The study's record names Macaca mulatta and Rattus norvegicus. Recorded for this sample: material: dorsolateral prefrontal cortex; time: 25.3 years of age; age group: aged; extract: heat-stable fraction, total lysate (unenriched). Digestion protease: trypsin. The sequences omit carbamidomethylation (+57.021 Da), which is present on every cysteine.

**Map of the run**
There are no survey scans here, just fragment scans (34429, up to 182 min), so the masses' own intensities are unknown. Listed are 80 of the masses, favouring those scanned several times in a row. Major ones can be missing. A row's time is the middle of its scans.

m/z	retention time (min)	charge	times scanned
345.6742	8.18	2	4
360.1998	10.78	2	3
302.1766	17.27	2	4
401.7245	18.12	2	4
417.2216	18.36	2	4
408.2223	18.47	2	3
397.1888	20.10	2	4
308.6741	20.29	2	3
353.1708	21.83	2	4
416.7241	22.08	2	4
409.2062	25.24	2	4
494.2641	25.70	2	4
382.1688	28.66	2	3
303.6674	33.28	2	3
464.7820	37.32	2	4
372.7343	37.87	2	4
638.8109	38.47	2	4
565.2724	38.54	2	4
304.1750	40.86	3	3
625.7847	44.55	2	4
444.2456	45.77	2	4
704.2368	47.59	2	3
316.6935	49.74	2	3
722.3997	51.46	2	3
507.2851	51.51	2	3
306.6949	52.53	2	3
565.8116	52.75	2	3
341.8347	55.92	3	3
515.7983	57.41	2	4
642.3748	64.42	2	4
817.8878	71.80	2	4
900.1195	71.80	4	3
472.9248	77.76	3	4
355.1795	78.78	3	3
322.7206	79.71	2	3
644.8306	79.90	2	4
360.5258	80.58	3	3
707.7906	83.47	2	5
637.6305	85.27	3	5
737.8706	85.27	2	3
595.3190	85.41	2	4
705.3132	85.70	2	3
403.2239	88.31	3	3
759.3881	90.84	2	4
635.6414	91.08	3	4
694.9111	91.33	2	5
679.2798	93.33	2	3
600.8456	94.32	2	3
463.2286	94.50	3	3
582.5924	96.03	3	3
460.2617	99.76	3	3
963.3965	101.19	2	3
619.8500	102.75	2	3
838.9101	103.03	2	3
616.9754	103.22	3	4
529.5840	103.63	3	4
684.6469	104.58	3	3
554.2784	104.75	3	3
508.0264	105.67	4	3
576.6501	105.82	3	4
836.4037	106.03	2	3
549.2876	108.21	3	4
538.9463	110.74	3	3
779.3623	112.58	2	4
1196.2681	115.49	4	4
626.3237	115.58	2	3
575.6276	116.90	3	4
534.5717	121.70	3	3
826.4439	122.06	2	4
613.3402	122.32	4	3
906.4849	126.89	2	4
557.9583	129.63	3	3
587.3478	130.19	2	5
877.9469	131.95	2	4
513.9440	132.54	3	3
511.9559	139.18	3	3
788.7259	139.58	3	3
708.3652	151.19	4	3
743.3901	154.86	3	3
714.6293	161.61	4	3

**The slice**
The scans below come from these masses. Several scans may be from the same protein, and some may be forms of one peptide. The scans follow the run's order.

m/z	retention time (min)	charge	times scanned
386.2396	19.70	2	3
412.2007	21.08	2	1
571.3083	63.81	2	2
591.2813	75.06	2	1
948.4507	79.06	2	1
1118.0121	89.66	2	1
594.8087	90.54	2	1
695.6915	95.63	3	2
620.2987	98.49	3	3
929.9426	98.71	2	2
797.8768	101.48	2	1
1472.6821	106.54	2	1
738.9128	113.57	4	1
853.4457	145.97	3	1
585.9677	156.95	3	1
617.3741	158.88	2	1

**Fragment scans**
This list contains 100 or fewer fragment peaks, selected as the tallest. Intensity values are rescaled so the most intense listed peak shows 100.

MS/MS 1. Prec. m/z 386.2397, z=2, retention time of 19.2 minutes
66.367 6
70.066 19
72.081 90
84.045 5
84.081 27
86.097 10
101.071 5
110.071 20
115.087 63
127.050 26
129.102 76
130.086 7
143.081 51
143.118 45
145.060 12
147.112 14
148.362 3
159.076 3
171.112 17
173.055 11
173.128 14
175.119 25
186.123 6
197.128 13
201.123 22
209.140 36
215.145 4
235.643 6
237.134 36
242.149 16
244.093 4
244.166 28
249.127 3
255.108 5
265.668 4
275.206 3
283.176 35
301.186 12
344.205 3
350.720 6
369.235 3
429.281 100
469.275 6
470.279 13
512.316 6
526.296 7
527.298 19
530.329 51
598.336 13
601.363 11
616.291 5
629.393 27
Possible identities: {"LGAELIR": "low, 40%", "VAALLER": "very low, 15%", "AVATPGKK": "very low, 10%"}
Different peptides fit this precursor.
Fragment matches (best match):
ion	m/z
E-H2O immonium	84.045
L/I immonium	86.097
a2	143.118
b2	171.112
y1	175.119
b3	242.149
y4(2+)	265.668
y5(2+)	301.186
y4-H2O	512.316
y4	530.329
y5	601.363

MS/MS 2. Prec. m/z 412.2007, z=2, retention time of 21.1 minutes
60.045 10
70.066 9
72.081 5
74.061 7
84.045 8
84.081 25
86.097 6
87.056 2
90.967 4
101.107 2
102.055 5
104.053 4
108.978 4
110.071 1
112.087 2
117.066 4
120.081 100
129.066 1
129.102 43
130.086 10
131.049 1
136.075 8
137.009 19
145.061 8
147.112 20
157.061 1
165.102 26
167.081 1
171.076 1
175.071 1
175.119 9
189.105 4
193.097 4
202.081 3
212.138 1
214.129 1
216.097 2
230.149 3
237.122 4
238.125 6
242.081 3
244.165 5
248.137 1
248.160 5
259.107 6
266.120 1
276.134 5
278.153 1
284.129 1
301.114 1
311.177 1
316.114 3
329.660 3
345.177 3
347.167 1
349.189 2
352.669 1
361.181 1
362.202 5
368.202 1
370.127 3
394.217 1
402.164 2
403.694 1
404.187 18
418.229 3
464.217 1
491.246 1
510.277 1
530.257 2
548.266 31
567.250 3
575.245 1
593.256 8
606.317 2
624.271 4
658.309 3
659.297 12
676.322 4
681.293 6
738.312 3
Possible identities: {"FQGENTK": "very high, 99%"}
Fragment matches:
ion	m/z
T immonium	74.061
E-H2O immonium	84.045
K-NH3 immonium	84.081
N immonium	87.056
K immonium	101.107
E immonium	102.055
F immonium	120.081
y1-H2O	129.102
y1-NH3	130.086
y1	147.112
internal NT	216.097
y2-H2O	230.149
y4-H2O(2+)	237.122
a2	248.137
y2	248.160
b2-NH3	259.107
y5-NH3(2+)	266.120
b2	276.134
internal GEN	301.114
y6-H2O(2+)	329.660
y3-NH3	345.177
y3	362.202
internal GENT	402.164
y4	491.246
y5-H2O	530.257
y5	548.266
y6-H2O	658.309
y6-NH3	659.297
y6	676.322

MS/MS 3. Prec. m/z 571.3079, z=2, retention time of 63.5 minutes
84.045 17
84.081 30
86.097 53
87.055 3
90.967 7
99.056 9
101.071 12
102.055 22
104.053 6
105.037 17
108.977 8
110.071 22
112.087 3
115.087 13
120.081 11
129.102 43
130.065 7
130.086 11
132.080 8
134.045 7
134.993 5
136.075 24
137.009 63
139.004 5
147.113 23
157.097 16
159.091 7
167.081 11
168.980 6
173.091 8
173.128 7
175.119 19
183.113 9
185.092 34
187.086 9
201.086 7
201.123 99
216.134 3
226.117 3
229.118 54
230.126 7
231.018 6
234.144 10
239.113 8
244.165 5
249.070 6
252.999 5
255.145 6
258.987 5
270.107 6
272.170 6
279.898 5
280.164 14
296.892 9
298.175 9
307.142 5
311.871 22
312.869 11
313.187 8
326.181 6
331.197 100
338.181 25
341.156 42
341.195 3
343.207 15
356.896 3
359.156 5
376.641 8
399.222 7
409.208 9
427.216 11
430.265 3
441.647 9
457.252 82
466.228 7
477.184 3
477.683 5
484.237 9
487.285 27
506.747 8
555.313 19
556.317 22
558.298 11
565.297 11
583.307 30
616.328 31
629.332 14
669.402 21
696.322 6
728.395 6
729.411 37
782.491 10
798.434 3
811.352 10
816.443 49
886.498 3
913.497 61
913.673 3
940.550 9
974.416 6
Possible identities: {"VEPSLEGVPSK": "very high, 99%"}
Fragment matches:
ion	m/z
E-H2O immonium	84.045
K-NH3 immonium	84.081
L/I immonium	86.097
E immonium	102.055
y1-H2O	129.102
y1-NH3	130.086
y1	147.113
internal GV	157.097
internal PS-H2O	167.081
internal PS	185.092
a2	201.123
y2-H2O	216.134
b2	229.118
y2	234.144
a3	298.175
y3-H2O	313.187
y3	331.197
internal LEGV	399.222
internal EPSL	427.216
y4	430.265
y9(2+)	457.252
internal PSLEG	484.237
y5	487.285
internal PSLEGV	583.307
y6	616.328
y7	729.411
y8-H2O	798.434
y8	816.443
y9	913.497
Apparently also in the isolation window: AESAIIVANPR (2+), giving y1 175.119, b2 201.086, y2 272.170, b4 359.156, y5 556.317, y6 669.402, y7 782.491, y9 940.550

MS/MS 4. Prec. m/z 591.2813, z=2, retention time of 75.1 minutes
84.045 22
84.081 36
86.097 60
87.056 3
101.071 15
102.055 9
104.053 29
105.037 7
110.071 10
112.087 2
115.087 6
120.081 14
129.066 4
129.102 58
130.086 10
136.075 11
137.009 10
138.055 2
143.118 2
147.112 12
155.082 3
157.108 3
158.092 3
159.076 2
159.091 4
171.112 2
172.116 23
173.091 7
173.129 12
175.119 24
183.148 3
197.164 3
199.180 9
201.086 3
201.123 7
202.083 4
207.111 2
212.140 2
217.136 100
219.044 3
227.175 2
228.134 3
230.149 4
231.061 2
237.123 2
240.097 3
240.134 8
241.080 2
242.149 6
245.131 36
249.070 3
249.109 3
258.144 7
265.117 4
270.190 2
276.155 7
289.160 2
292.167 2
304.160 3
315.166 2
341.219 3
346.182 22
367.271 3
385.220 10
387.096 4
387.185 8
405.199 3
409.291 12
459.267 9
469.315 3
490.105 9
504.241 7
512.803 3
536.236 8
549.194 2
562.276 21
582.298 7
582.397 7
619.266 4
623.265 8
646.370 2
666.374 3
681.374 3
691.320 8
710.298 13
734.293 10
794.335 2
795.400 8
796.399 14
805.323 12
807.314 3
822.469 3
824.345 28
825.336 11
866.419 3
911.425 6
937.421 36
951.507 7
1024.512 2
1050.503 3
Possible identities: {"MLLNSSMEEK": "very high, 99%"}
Fragment matches:
ion	m/z
E-H2O immonium	84.045
K-NH3 immonium	84.081
L/I immonium	86.097
N immonium	87.056
E immonium	102.055
M immonium	104.053
y1-H2O	129.102
y1-NH3	130.086
y1	147.112
a2	217.136
b2	245.131
y2-H2O	258.144
y2	276.155
internal LNS	315.166
internal LLN	341.219
y3-H2O	387.185
y3	405.199
y4	536.236
y5	623.265
y6	710.298
y7-NH3	807.314
y7	824.345
y8	937.421
y9	1050.503

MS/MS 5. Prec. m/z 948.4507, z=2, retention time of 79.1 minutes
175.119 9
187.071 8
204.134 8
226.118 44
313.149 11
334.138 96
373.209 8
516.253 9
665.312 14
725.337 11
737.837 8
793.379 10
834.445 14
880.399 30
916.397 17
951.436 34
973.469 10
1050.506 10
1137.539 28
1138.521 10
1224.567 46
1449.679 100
Possible identities: {"ADFLPQSSVASQSSSAEGK": "very high, 99%"}
Fragment matches:
ion	m/z
b2	187.071
y2	204.134
internal PQ	226.118
internal PQS	313.149
b3	334.138
y7	665.312
y15(2+)	725.337
y9	880.399
y10	951.436
y11	1050.506
y12	1137.539
y13	1224.567
y15	1449.679

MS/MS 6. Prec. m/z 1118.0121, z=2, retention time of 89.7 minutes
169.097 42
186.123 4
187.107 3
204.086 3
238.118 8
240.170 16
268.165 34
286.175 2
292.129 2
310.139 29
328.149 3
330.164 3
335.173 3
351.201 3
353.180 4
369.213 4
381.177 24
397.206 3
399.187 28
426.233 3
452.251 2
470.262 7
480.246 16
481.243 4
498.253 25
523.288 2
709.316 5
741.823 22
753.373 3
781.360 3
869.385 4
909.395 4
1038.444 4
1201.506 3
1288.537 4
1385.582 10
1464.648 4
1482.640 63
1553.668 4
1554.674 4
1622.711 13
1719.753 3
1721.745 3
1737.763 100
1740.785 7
Possible identities: {"ETPAVPSAPPSYEEATSGEGMK": "very high, 99%"}
Fragment matches:
ion	m/z
internal PA	169.097
internal PAV	268.165
b3-H2O	310.139
b3	328.149
y3	335.173
internal PSAP	353.180
internal TPAV	369.213
b4-H2O	381.177
b4	399.187
internal PAVPS	452.251
a5	470.262
b5-H2O	480.246
b5	498.253
internal PAVPSA	523.288
y7	709.316
y14(2+)	741.823
b8	753.373
y17(2+)	869.385
y9	909.395
y10	1038.444
y11	1201.506
y12	1288.537
y13	1385.582
y14-H2O	1464.648
y14	1482.640
y15	1553.668
y15 M+1	1554.674
y16-H2O	1622.711
y17-H2O	1719.753
y17	1737.763

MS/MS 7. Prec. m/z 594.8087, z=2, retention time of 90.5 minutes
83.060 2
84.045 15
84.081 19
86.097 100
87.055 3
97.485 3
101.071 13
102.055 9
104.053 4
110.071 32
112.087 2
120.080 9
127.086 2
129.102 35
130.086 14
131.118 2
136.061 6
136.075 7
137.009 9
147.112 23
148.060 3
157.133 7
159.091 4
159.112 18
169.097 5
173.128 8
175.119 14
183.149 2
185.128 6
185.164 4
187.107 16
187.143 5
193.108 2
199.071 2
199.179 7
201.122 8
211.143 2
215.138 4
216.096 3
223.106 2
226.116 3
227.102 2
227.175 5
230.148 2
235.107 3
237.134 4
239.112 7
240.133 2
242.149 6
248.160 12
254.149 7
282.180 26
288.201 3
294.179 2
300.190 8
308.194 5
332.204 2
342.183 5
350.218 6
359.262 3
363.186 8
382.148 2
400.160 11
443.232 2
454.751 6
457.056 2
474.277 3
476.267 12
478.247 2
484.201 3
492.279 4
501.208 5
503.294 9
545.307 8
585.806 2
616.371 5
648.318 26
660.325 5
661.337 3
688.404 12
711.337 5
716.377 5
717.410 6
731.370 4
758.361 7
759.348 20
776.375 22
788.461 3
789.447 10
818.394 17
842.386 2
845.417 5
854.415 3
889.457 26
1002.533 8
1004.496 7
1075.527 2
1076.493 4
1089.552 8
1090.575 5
Possible identities: {"DFHTPIMVTK": "very high, 99%"}
Fragment matches:
ion	m/z
K-NH3 immonium	84.081
L/I immonium	86.097
M immonium	104.053
H immonium	110.071
F immonium	120.080
y1-H2O	129.102
y1-NH3	130.086
y1	147.112
y2-H2O	230.148
a2	235.107
y2	248.160
internal PIM	342.183
b3-H2O	382.148
b3	400.160
internal TPIM	443.232
y8-H2O(2+)	454.751
b4	501.208
parent-H2O(2+)	585.806
y6	688.404
b6	711.337
y7	789.447
b7	842.386
Apparently also in the isolation window: VSLLQGDLSEK (2+), giving b2 187.107, b3 300.190, y3 363.186, y4 476.267, y6 648.318, y7 776.375, y8 889.457

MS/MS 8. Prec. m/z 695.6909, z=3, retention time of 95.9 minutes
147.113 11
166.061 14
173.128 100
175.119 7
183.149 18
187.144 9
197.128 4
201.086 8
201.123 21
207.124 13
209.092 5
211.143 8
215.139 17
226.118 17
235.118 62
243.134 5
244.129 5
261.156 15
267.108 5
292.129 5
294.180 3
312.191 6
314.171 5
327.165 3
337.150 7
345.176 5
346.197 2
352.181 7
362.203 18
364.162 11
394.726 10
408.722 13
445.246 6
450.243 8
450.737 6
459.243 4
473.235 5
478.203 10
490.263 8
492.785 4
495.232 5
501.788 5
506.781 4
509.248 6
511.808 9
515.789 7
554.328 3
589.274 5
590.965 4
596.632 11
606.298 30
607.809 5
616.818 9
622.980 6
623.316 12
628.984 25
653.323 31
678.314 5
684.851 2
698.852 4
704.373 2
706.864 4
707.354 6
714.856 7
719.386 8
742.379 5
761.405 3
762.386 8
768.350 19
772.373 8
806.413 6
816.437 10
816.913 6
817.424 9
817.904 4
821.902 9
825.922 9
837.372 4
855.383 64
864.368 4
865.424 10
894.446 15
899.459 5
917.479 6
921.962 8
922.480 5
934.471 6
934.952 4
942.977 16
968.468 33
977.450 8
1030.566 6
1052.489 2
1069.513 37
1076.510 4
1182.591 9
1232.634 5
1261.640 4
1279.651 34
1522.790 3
Possible identities: {"SLPHENKPLTLSDYQTNK": "very high, 99%"}
Fragment matches:
ion	m/z
y1	147.113
a2	173.128
internal LP-CO	183.149
internal LT-CO	187.144
internal LT-H2O	197.128
b2	201.123
internal PH-CO	207.124
internal LP	211.143
internal LT	215.139
internal PH	235.118
y2-NH3	244.129
y2	261.156
internal HE	267.108
internal YQ	292.129
internal PLT-H2O	294.180
internal PLT	312.191
y5(2+)	327.165
y3-NH3	345.176
y3	362.203
internal PHE	364.162
y4-NH3	473.235
internal PHEN	478.203
y4	490.263
internal HENK	509.248
y15(3+)	596.632
internal PHENK	606.298
y16(3+)	628.984
y5	653.323
b6	678.314
y12(2+)	704.373
y13(2+)	761.405
y6	768.350
b7	806.413
y14-H2O(2+)	816.913
y14(2+)	825.922
y7-H2O	837.372
y7	855.383
y15(2+)	894.446
y16-NH3(2+)	934.471
y16(2+)	942.977
y8	968.468
y9-NH3	1052.489
y9	1069.513
y10	1182.591
y11-H2O	1261.640
y11	1279.651

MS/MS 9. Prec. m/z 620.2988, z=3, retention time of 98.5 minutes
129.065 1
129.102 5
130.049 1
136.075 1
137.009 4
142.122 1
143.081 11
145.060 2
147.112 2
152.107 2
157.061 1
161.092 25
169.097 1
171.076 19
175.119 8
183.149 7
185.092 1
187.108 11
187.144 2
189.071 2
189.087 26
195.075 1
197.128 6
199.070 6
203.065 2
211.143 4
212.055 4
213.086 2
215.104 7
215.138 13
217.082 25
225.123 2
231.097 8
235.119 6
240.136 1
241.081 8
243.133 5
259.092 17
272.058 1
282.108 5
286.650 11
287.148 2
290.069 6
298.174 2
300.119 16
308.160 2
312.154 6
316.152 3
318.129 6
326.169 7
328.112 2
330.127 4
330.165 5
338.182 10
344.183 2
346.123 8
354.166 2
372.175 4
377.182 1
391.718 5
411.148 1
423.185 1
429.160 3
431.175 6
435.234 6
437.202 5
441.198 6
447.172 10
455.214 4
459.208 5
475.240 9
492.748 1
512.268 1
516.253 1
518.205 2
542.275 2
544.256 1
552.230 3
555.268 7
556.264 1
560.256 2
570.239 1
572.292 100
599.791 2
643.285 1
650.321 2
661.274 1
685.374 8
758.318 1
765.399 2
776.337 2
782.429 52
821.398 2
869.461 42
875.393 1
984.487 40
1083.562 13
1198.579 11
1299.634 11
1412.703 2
Possible identities: {"TSEELTDVDSPLPHYR": "very high, 99%"}
Fragment matches:
ion	m/z
Y immonium	136.075
a2	161.092
b2-H2O	171.076
y1	175.119
internal PL-CO	183.149
internal SP	185.092
internal DV-CO	187.108
internal LT-CO	187.144
b2	189.087
internal LT-H2O	197.128
internal SE-H2O	199.070
internal DS	203.065
internal PL	211.143
internal DV	215.104
internal LT	215.138
internal SE	217.082
internal EL-H2O	225.123
internal EE-CO	231.097
internal PH	235.119
internal EE-H2O	241.081
internal EL	243.133
internal EE	259.092
y4(2+)	286.650
internal SPL	298.174
b3-H2O	300.119
internal LTD-H2O	312.154
internal TDV	316.152
b3	318.129
internal ELT-H2O	326.169
internal SEE-H2O	328.112
internal DVD	330.127
internal LTD	330.165
y2	338.182
internal ELT	344.183
internal SEE	346.123
internal EEL-H2O	354.166
internal EEL	372.175
y6(2+)	391.718
b4-H2O	429.160
internal TDVD	431.175
y7(2+)	435.234
b4	447.172
internal SEEL	459.208
y3	475.240
y8(2+)	492.748
y4-NH3	555.268
b5	560.256
y4	572.292
y10(2+)	599.791
b6-H2O	643.285
y11(2+)	650.321
y5	685.374
b7-H2O	758.318
y6-NH3	765.399
y6	782.429
y7	869.461
b8	875.393
y8	984.487
y9	1083.562
y10	1198.579
y11	1299.634
y12	1412.703

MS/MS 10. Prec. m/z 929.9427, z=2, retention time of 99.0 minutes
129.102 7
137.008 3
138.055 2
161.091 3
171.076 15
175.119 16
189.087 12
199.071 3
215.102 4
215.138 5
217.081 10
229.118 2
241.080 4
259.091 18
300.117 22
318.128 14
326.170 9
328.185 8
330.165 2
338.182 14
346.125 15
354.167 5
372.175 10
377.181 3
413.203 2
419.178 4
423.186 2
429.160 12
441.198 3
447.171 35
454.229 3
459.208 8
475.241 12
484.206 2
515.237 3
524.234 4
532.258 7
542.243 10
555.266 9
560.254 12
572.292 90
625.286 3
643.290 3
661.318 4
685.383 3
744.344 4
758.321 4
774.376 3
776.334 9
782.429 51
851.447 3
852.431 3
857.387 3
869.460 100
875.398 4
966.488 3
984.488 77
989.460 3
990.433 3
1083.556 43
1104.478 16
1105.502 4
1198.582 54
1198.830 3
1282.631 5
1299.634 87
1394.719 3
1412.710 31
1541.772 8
The same neutral mass as scan 9, at another charge and at about the same time. Recurring here: that scan's y5, y6, y7, y8, y9, y10, y11 and y12.
Possible identities: {"TSEELTDVDSPLPHYR": "very high, 99%"}
Fragment matches:
ion	m/z
a2	161.091
b2-H2O	171.076
y1	175.119
b2	189.087
internal SE-H2O	199.071
internal DV	215.102
internal LT	215.138
internal SE	217.081
internal EE-H2O	241.080
internal EE	259.091
b3-H2O	300.117
b3	318.128
internal LTD	330.165
y2	338.182
internal SEE	346.125
internal EEL-H2O	354.167
internal EEL	372.175
internal DSPL	413.203
a4	419.178
b4-H2O	429.160
b4	447.171
internal SEEL	459.208
y3	475.241
a5	532.258
b5-H2O	542.243
y4-NH3	555.266
b5	560.254
y4	572.292
b6-H2O	643.290
y5	685.383
b7-H2O	758.321
b7	776.334
y6	782.429
y7-H2O	851.447
y7-NH3	852.431
b8-H2O	857.387
y7	869.460
b8	875.398
y8	984.488
b9	990.433
y9	1083.556
y10	1198.582
y11	1299.634
y12	1412.710
y13	1541.772

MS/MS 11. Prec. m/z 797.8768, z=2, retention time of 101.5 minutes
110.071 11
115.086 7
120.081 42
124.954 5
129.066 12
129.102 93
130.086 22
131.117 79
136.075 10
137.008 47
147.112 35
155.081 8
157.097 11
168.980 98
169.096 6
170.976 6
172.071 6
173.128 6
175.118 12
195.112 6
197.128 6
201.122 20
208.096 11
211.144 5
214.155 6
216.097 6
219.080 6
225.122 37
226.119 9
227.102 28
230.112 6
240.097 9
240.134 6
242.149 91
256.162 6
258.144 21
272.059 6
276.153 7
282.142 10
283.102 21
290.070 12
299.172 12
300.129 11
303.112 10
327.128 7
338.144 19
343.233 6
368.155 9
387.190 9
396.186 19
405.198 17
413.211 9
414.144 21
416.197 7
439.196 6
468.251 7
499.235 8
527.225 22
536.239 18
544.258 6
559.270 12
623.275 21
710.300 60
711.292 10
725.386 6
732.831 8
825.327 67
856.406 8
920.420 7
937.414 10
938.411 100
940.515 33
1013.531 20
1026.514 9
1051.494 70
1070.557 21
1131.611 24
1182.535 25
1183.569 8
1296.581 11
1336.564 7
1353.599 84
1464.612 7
Relative to scan 4, this peptide measures about 413.19 Da heavier. The peaks in common include that scan's y1, y2, y3, y4, y5 and y6.
Possible identities: {"LQGNMLLN(+0.98)SSMEEK": "very high, 99%"}
Fragment matches:
ion	m/z
y1-H2O	129.102
y1-NH3	130.086
y1	147.112
internal GN	172.071
a2	214.155
internal SM	219.080
b2-NH3	225.122
b2	242.149
y2-H2O	258.144
y2	276.153
b3-NH3	282.142
b3	299.172
internal QGN	300.129
internal GNM	303.112
y3-H2O	387.190
b4-NH3	396.186
y3	405.198
b4	413.211
internal GNML	416.197
b5-NH3	527.225
y4	536.239
b5	544.258
y5	623.275
y6	710.300
y7	825.327
y8	938.411
y9	1051.494
y10	1182.535
y11	1296.581
y12-NH3	1336.564
y12	1353.599
y13-NH3	1464.612

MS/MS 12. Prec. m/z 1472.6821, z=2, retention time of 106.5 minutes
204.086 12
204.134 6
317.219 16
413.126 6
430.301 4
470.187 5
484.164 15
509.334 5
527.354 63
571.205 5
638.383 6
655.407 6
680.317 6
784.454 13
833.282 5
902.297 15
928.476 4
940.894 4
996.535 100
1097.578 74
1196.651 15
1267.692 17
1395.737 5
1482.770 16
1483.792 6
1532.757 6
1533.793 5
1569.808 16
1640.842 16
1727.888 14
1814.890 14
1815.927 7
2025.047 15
Possible identities: {"EEGDASEDSPLSSASSQAVTPDEQPILGK": "very high, 99%"}
Fragment matches:
ion	m/z
y2	204.134
y3	317.219
b4-H2O	413.126
y4	430.301
internal PDEQ	470.187
b5-H2O	484.164
y5	527.354
b6-H2O	571.205
y6-NH3	638.383
y6	655.407
y7	784.454
b8	833.282
b9-H2O	902.297
y9	996.535
y10	1097.578
y11	1196.651
y12	1267.692
y13	1395.737
y14	1482.770
y15	1569.808
y16	1640.842
y17	1727.888
y18	1814.890
y20	2025.047

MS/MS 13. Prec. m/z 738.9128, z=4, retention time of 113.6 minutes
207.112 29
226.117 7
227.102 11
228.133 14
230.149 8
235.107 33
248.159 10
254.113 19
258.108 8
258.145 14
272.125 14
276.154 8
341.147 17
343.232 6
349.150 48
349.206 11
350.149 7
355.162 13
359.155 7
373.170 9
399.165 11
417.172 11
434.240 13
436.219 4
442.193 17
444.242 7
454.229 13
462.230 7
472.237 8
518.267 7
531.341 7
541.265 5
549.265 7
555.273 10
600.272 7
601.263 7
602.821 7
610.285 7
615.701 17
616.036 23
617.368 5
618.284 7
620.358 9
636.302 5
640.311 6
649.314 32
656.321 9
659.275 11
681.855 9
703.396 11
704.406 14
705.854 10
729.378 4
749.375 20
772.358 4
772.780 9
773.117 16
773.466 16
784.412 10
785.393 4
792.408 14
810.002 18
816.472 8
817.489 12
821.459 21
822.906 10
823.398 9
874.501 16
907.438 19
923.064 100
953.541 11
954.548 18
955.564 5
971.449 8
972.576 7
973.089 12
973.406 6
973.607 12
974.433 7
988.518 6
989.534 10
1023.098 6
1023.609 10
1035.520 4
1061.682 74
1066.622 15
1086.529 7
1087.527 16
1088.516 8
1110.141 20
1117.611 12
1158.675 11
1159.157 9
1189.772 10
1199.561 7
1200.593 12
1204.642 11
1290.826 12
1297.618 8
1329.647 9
Possible identities: {"YANLSSPSSTVPESQLTKPGVIRPVPVK as its M+1 isotope": "very high, 99%"}
Fragment matches:
ion	m/z
a2	207.112
b2	235.107
internal SSP-H2O	254.113
internal SSP	272.125
y3	343.232
b3	349.150
internal SSPS	359.155
internal PSST	373.170
a4	434.240
internal PESQ	442.193
b4	462.230
internal PSSTV	472.237
y10(2+)	531.341
b5	549.265
internal PESQL	555.273
y17(3+)	615.701
y17(3+) M+1	616.036
b6-H2O	618.284
b6	636.302
internal PESQLT	656.321
y22(3+)	772.780
y22(3+) M+1	773.117
y15(2+)	810.002
y18(2+)	972.576
y19(2+)	1023.098
y10	1061.682
y20(2+)	1066.622
y21(2+)	1110.141
y22(2+)	1158.675
y11	1189.772
y12	1290.826

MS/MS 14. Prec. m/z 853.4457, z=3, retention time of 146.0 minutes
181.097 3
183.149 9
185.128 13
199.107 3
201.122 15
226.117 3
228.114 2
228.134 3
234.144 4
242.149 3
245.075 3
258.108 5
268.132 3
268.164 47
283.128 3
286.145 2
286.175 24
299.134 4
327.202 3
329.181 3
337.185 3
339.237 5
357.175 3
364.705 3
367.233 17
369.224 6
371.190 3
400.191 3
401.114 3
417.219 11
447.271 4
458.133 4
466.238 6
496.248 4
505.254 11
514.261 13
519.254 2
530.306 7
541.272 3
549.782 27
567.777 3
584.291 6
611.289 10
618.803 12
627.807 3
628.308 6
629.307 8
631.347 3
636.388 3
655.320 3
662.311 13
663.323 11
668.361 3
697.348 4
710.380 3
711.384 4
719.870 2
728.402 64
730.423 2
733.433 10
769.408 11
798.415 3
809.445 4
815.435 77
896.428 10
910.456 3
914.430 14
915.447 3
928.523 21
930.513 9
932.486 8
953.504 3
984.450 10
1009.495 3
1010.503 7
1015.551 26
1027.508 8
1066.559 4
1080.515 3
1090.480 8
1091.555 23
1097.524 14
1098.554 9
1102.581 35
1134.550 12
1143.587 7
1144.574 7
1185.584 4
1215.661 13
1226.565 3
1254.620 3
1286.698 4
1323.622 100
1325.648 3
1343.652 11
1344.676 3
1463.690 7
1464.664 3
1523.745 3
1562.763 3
Possible identities: {"NIHTYPSTLASSALSSLSPTINQR": "very high, 99%"}
Fragment matches:
ion	m/z
internal PT-H2O	181.097
internal PT	199.107
internal LS	201.122
b2	228.134
internal TIN	329.181
y6(2+)	364.705
y3-NH3	400.191
y3	417.219
b4	466.238
b9-H2O(2+)	505.254
b9(2+)	514.261
y4	530.306
b10-NH3(2+)	541.272
b10(2+)	549.782
b11-H2O(2+)	584.291
b5-H2O	611.289
b12-H2O(2+)	627.807
b12-NH3(2+)	628.308
b5	629.307
y5	631.347
b13-H2O(2+)	663.323
y6-NH3	711.384
b14-H2O(2+)	719.870
y6	728.402
y7-NH3	798.415
y7	815.435
b8-H2O	896.428
b8	914.430
y8	928.523
b9-H2O	1009.495
b9-NH3	1010.503
y9	1015.551
b9	1027.508
b10	1098.554
y10	1102.581
b11	1185.584
y11	1215.661
b12-H2O	1254.620
y12	1286.698
b13-H2O	1325.648
b13	1343.652
Apparently also in the isolation window: ALTVPELTQQMFDSK (2+), giving b2 185.128, y2 234.144, b3 286.175, y9 1097.524, y10 1226.565, y11 1323.622, y13 1523.745

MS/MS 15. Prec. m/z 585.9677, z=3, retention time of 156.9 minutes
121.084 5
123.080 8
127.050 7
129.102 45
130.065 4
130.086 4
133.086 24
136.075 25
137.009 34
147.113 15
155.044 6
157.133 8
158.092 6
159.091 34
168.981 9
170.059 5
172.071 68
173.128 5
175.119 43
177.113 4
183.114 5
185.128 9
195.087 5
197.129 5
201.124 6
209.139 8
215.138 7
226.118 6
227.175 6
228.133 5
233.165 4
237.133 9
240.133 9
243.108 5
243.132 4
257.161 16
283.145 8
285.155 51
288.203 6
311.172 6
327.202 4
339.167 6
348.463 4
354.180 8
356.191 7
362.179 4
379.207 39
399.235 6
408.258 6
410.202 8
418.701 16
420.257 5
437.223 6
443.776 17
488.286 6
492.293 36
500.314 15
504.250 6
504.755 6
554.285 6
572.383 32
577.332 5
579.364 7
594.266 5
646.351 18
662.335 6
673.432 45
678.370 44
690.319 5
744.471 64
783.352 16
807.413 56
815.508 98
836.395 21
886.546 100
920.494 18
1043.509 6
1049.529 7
Possible identities: {"NKGHQAAEIEWLGFR": "very high, 98%"}
Fragment matches:
ion	m/z
y1-NH3	158.092
W immonium	159.091
y1	175.119
b2-NH3	226.118
b5(2+)	283.145
b7(2+)	354.180
y3-NH3	362.179
y3	379.207
b8(2+)	418.701
b4	437.223
y4	492.293
y5	678.370
b7-NH3	690.319
y6	807.413
b8	836.395
y7	920.494
y8	1049.529

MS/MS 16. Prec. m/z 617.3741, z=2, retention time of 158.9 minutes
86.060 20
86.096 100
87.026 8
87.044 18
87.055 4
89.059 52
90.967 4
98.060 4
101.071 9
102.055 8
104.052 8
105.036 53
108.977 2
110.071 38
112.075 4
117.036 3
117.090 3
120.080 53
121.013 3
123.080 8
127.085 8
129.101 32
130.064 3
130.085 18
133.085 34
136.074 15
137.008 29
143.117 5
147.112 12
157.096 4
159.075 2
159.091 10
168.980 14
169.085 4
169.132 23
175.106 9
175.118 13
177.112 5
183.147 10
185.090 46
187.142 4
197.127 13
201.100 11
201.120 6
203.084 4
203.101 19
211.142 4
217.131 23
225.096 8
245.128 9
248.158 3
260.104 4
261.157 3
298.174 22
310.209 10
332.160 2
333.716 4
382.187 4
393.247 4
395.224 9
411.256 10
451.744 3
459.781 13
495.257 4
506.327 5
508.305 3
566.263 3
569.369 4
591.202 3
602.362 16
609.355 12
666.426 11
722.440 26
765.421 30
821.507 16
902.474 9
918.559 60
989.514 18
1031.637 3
Possible identities: {"TTLPVLTLFTK": "very high, 99%"}
Fragment matches:
ion	m/z
L/I immonium	86.096
F immonium	120.080
y1-H2O	129.101
y1-NH3	130.085
y1	147.112
a2	175.106
b2-H2O	185.090
b2	203.101
y2	248.158
b3-H2O	298.174
internal LPV	310.209
y3	395.224
y7(2+)	411.256
y8(2+)	459.781
y4	508.305
y5	609.355
y6	722.440
y7	821.507
y8	918.559
y9	1031.637

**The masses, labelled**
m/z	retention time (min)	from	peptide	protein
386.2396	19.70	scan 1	LGAELIR (only a guess)	-
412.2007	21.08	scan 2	FQGENTK	CCDC124
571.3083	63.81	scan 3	VEPSLEGVPSK	ERMN
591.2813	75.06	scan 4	MLLNSSMEEK	ERMN
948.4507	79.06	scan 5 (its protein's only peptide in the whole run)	ADFLPQSSVASQSSSAEGK	PJA1 (rests on one peptide)
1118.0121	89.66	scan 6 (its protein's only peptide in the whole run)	ETPAVPSAPPSYEEATSGEGMK	Protein lifeguard 2 (G7N6X8) (rests on one peptide)
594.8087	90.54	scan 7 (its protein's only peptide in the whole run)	DFHTPIMVTK	PDLIM2 (rests on one peptide)
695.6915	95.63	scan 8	SLPHENKPLTLSDYQTNK	CSTB
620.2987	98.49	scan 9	TSEELTDVDSPLPHYR	ERMN
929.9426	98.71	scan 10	TSEELTDVDSPLPHYR	ERMN
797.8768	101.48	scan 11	LQGNMLLN(+0.98)SSMEEK	ERMN
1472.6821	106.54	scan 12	EEGDASEDSPLSSASSQAVTPDEQPILGK	ERMN
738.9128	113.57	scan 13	YANLSSPSSTVPESQLTKPGVIRPVPVK as its M+1 isotope	MLIP
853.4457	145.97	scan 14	NIHTYPSTLASSALSSLSPTINQR	MLIP
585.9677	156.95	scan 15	NKGHQAAEIEWLGFR	ERMN
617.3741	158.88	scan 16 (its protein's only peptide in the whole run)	TTLPVLTLFTK	Glutaredoxin-like protein (H9EWU2) (rests on one peptide)

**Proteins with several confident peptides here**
- Scans 3, 4, 9, 10, 11, 12 and 15: 6 peptides of Ermin (ERMN, A0A1D5Q5I2). These scans cover residues 65-91, 100-113, 184-198 and 254-282 of its 320 residues.
- Scans 13 and 14: 2 peptides of Muscular LMNA interacting protein (MLIP, F7EI76). These scans cover residues 578-601 and 848-875 of its 992 residues.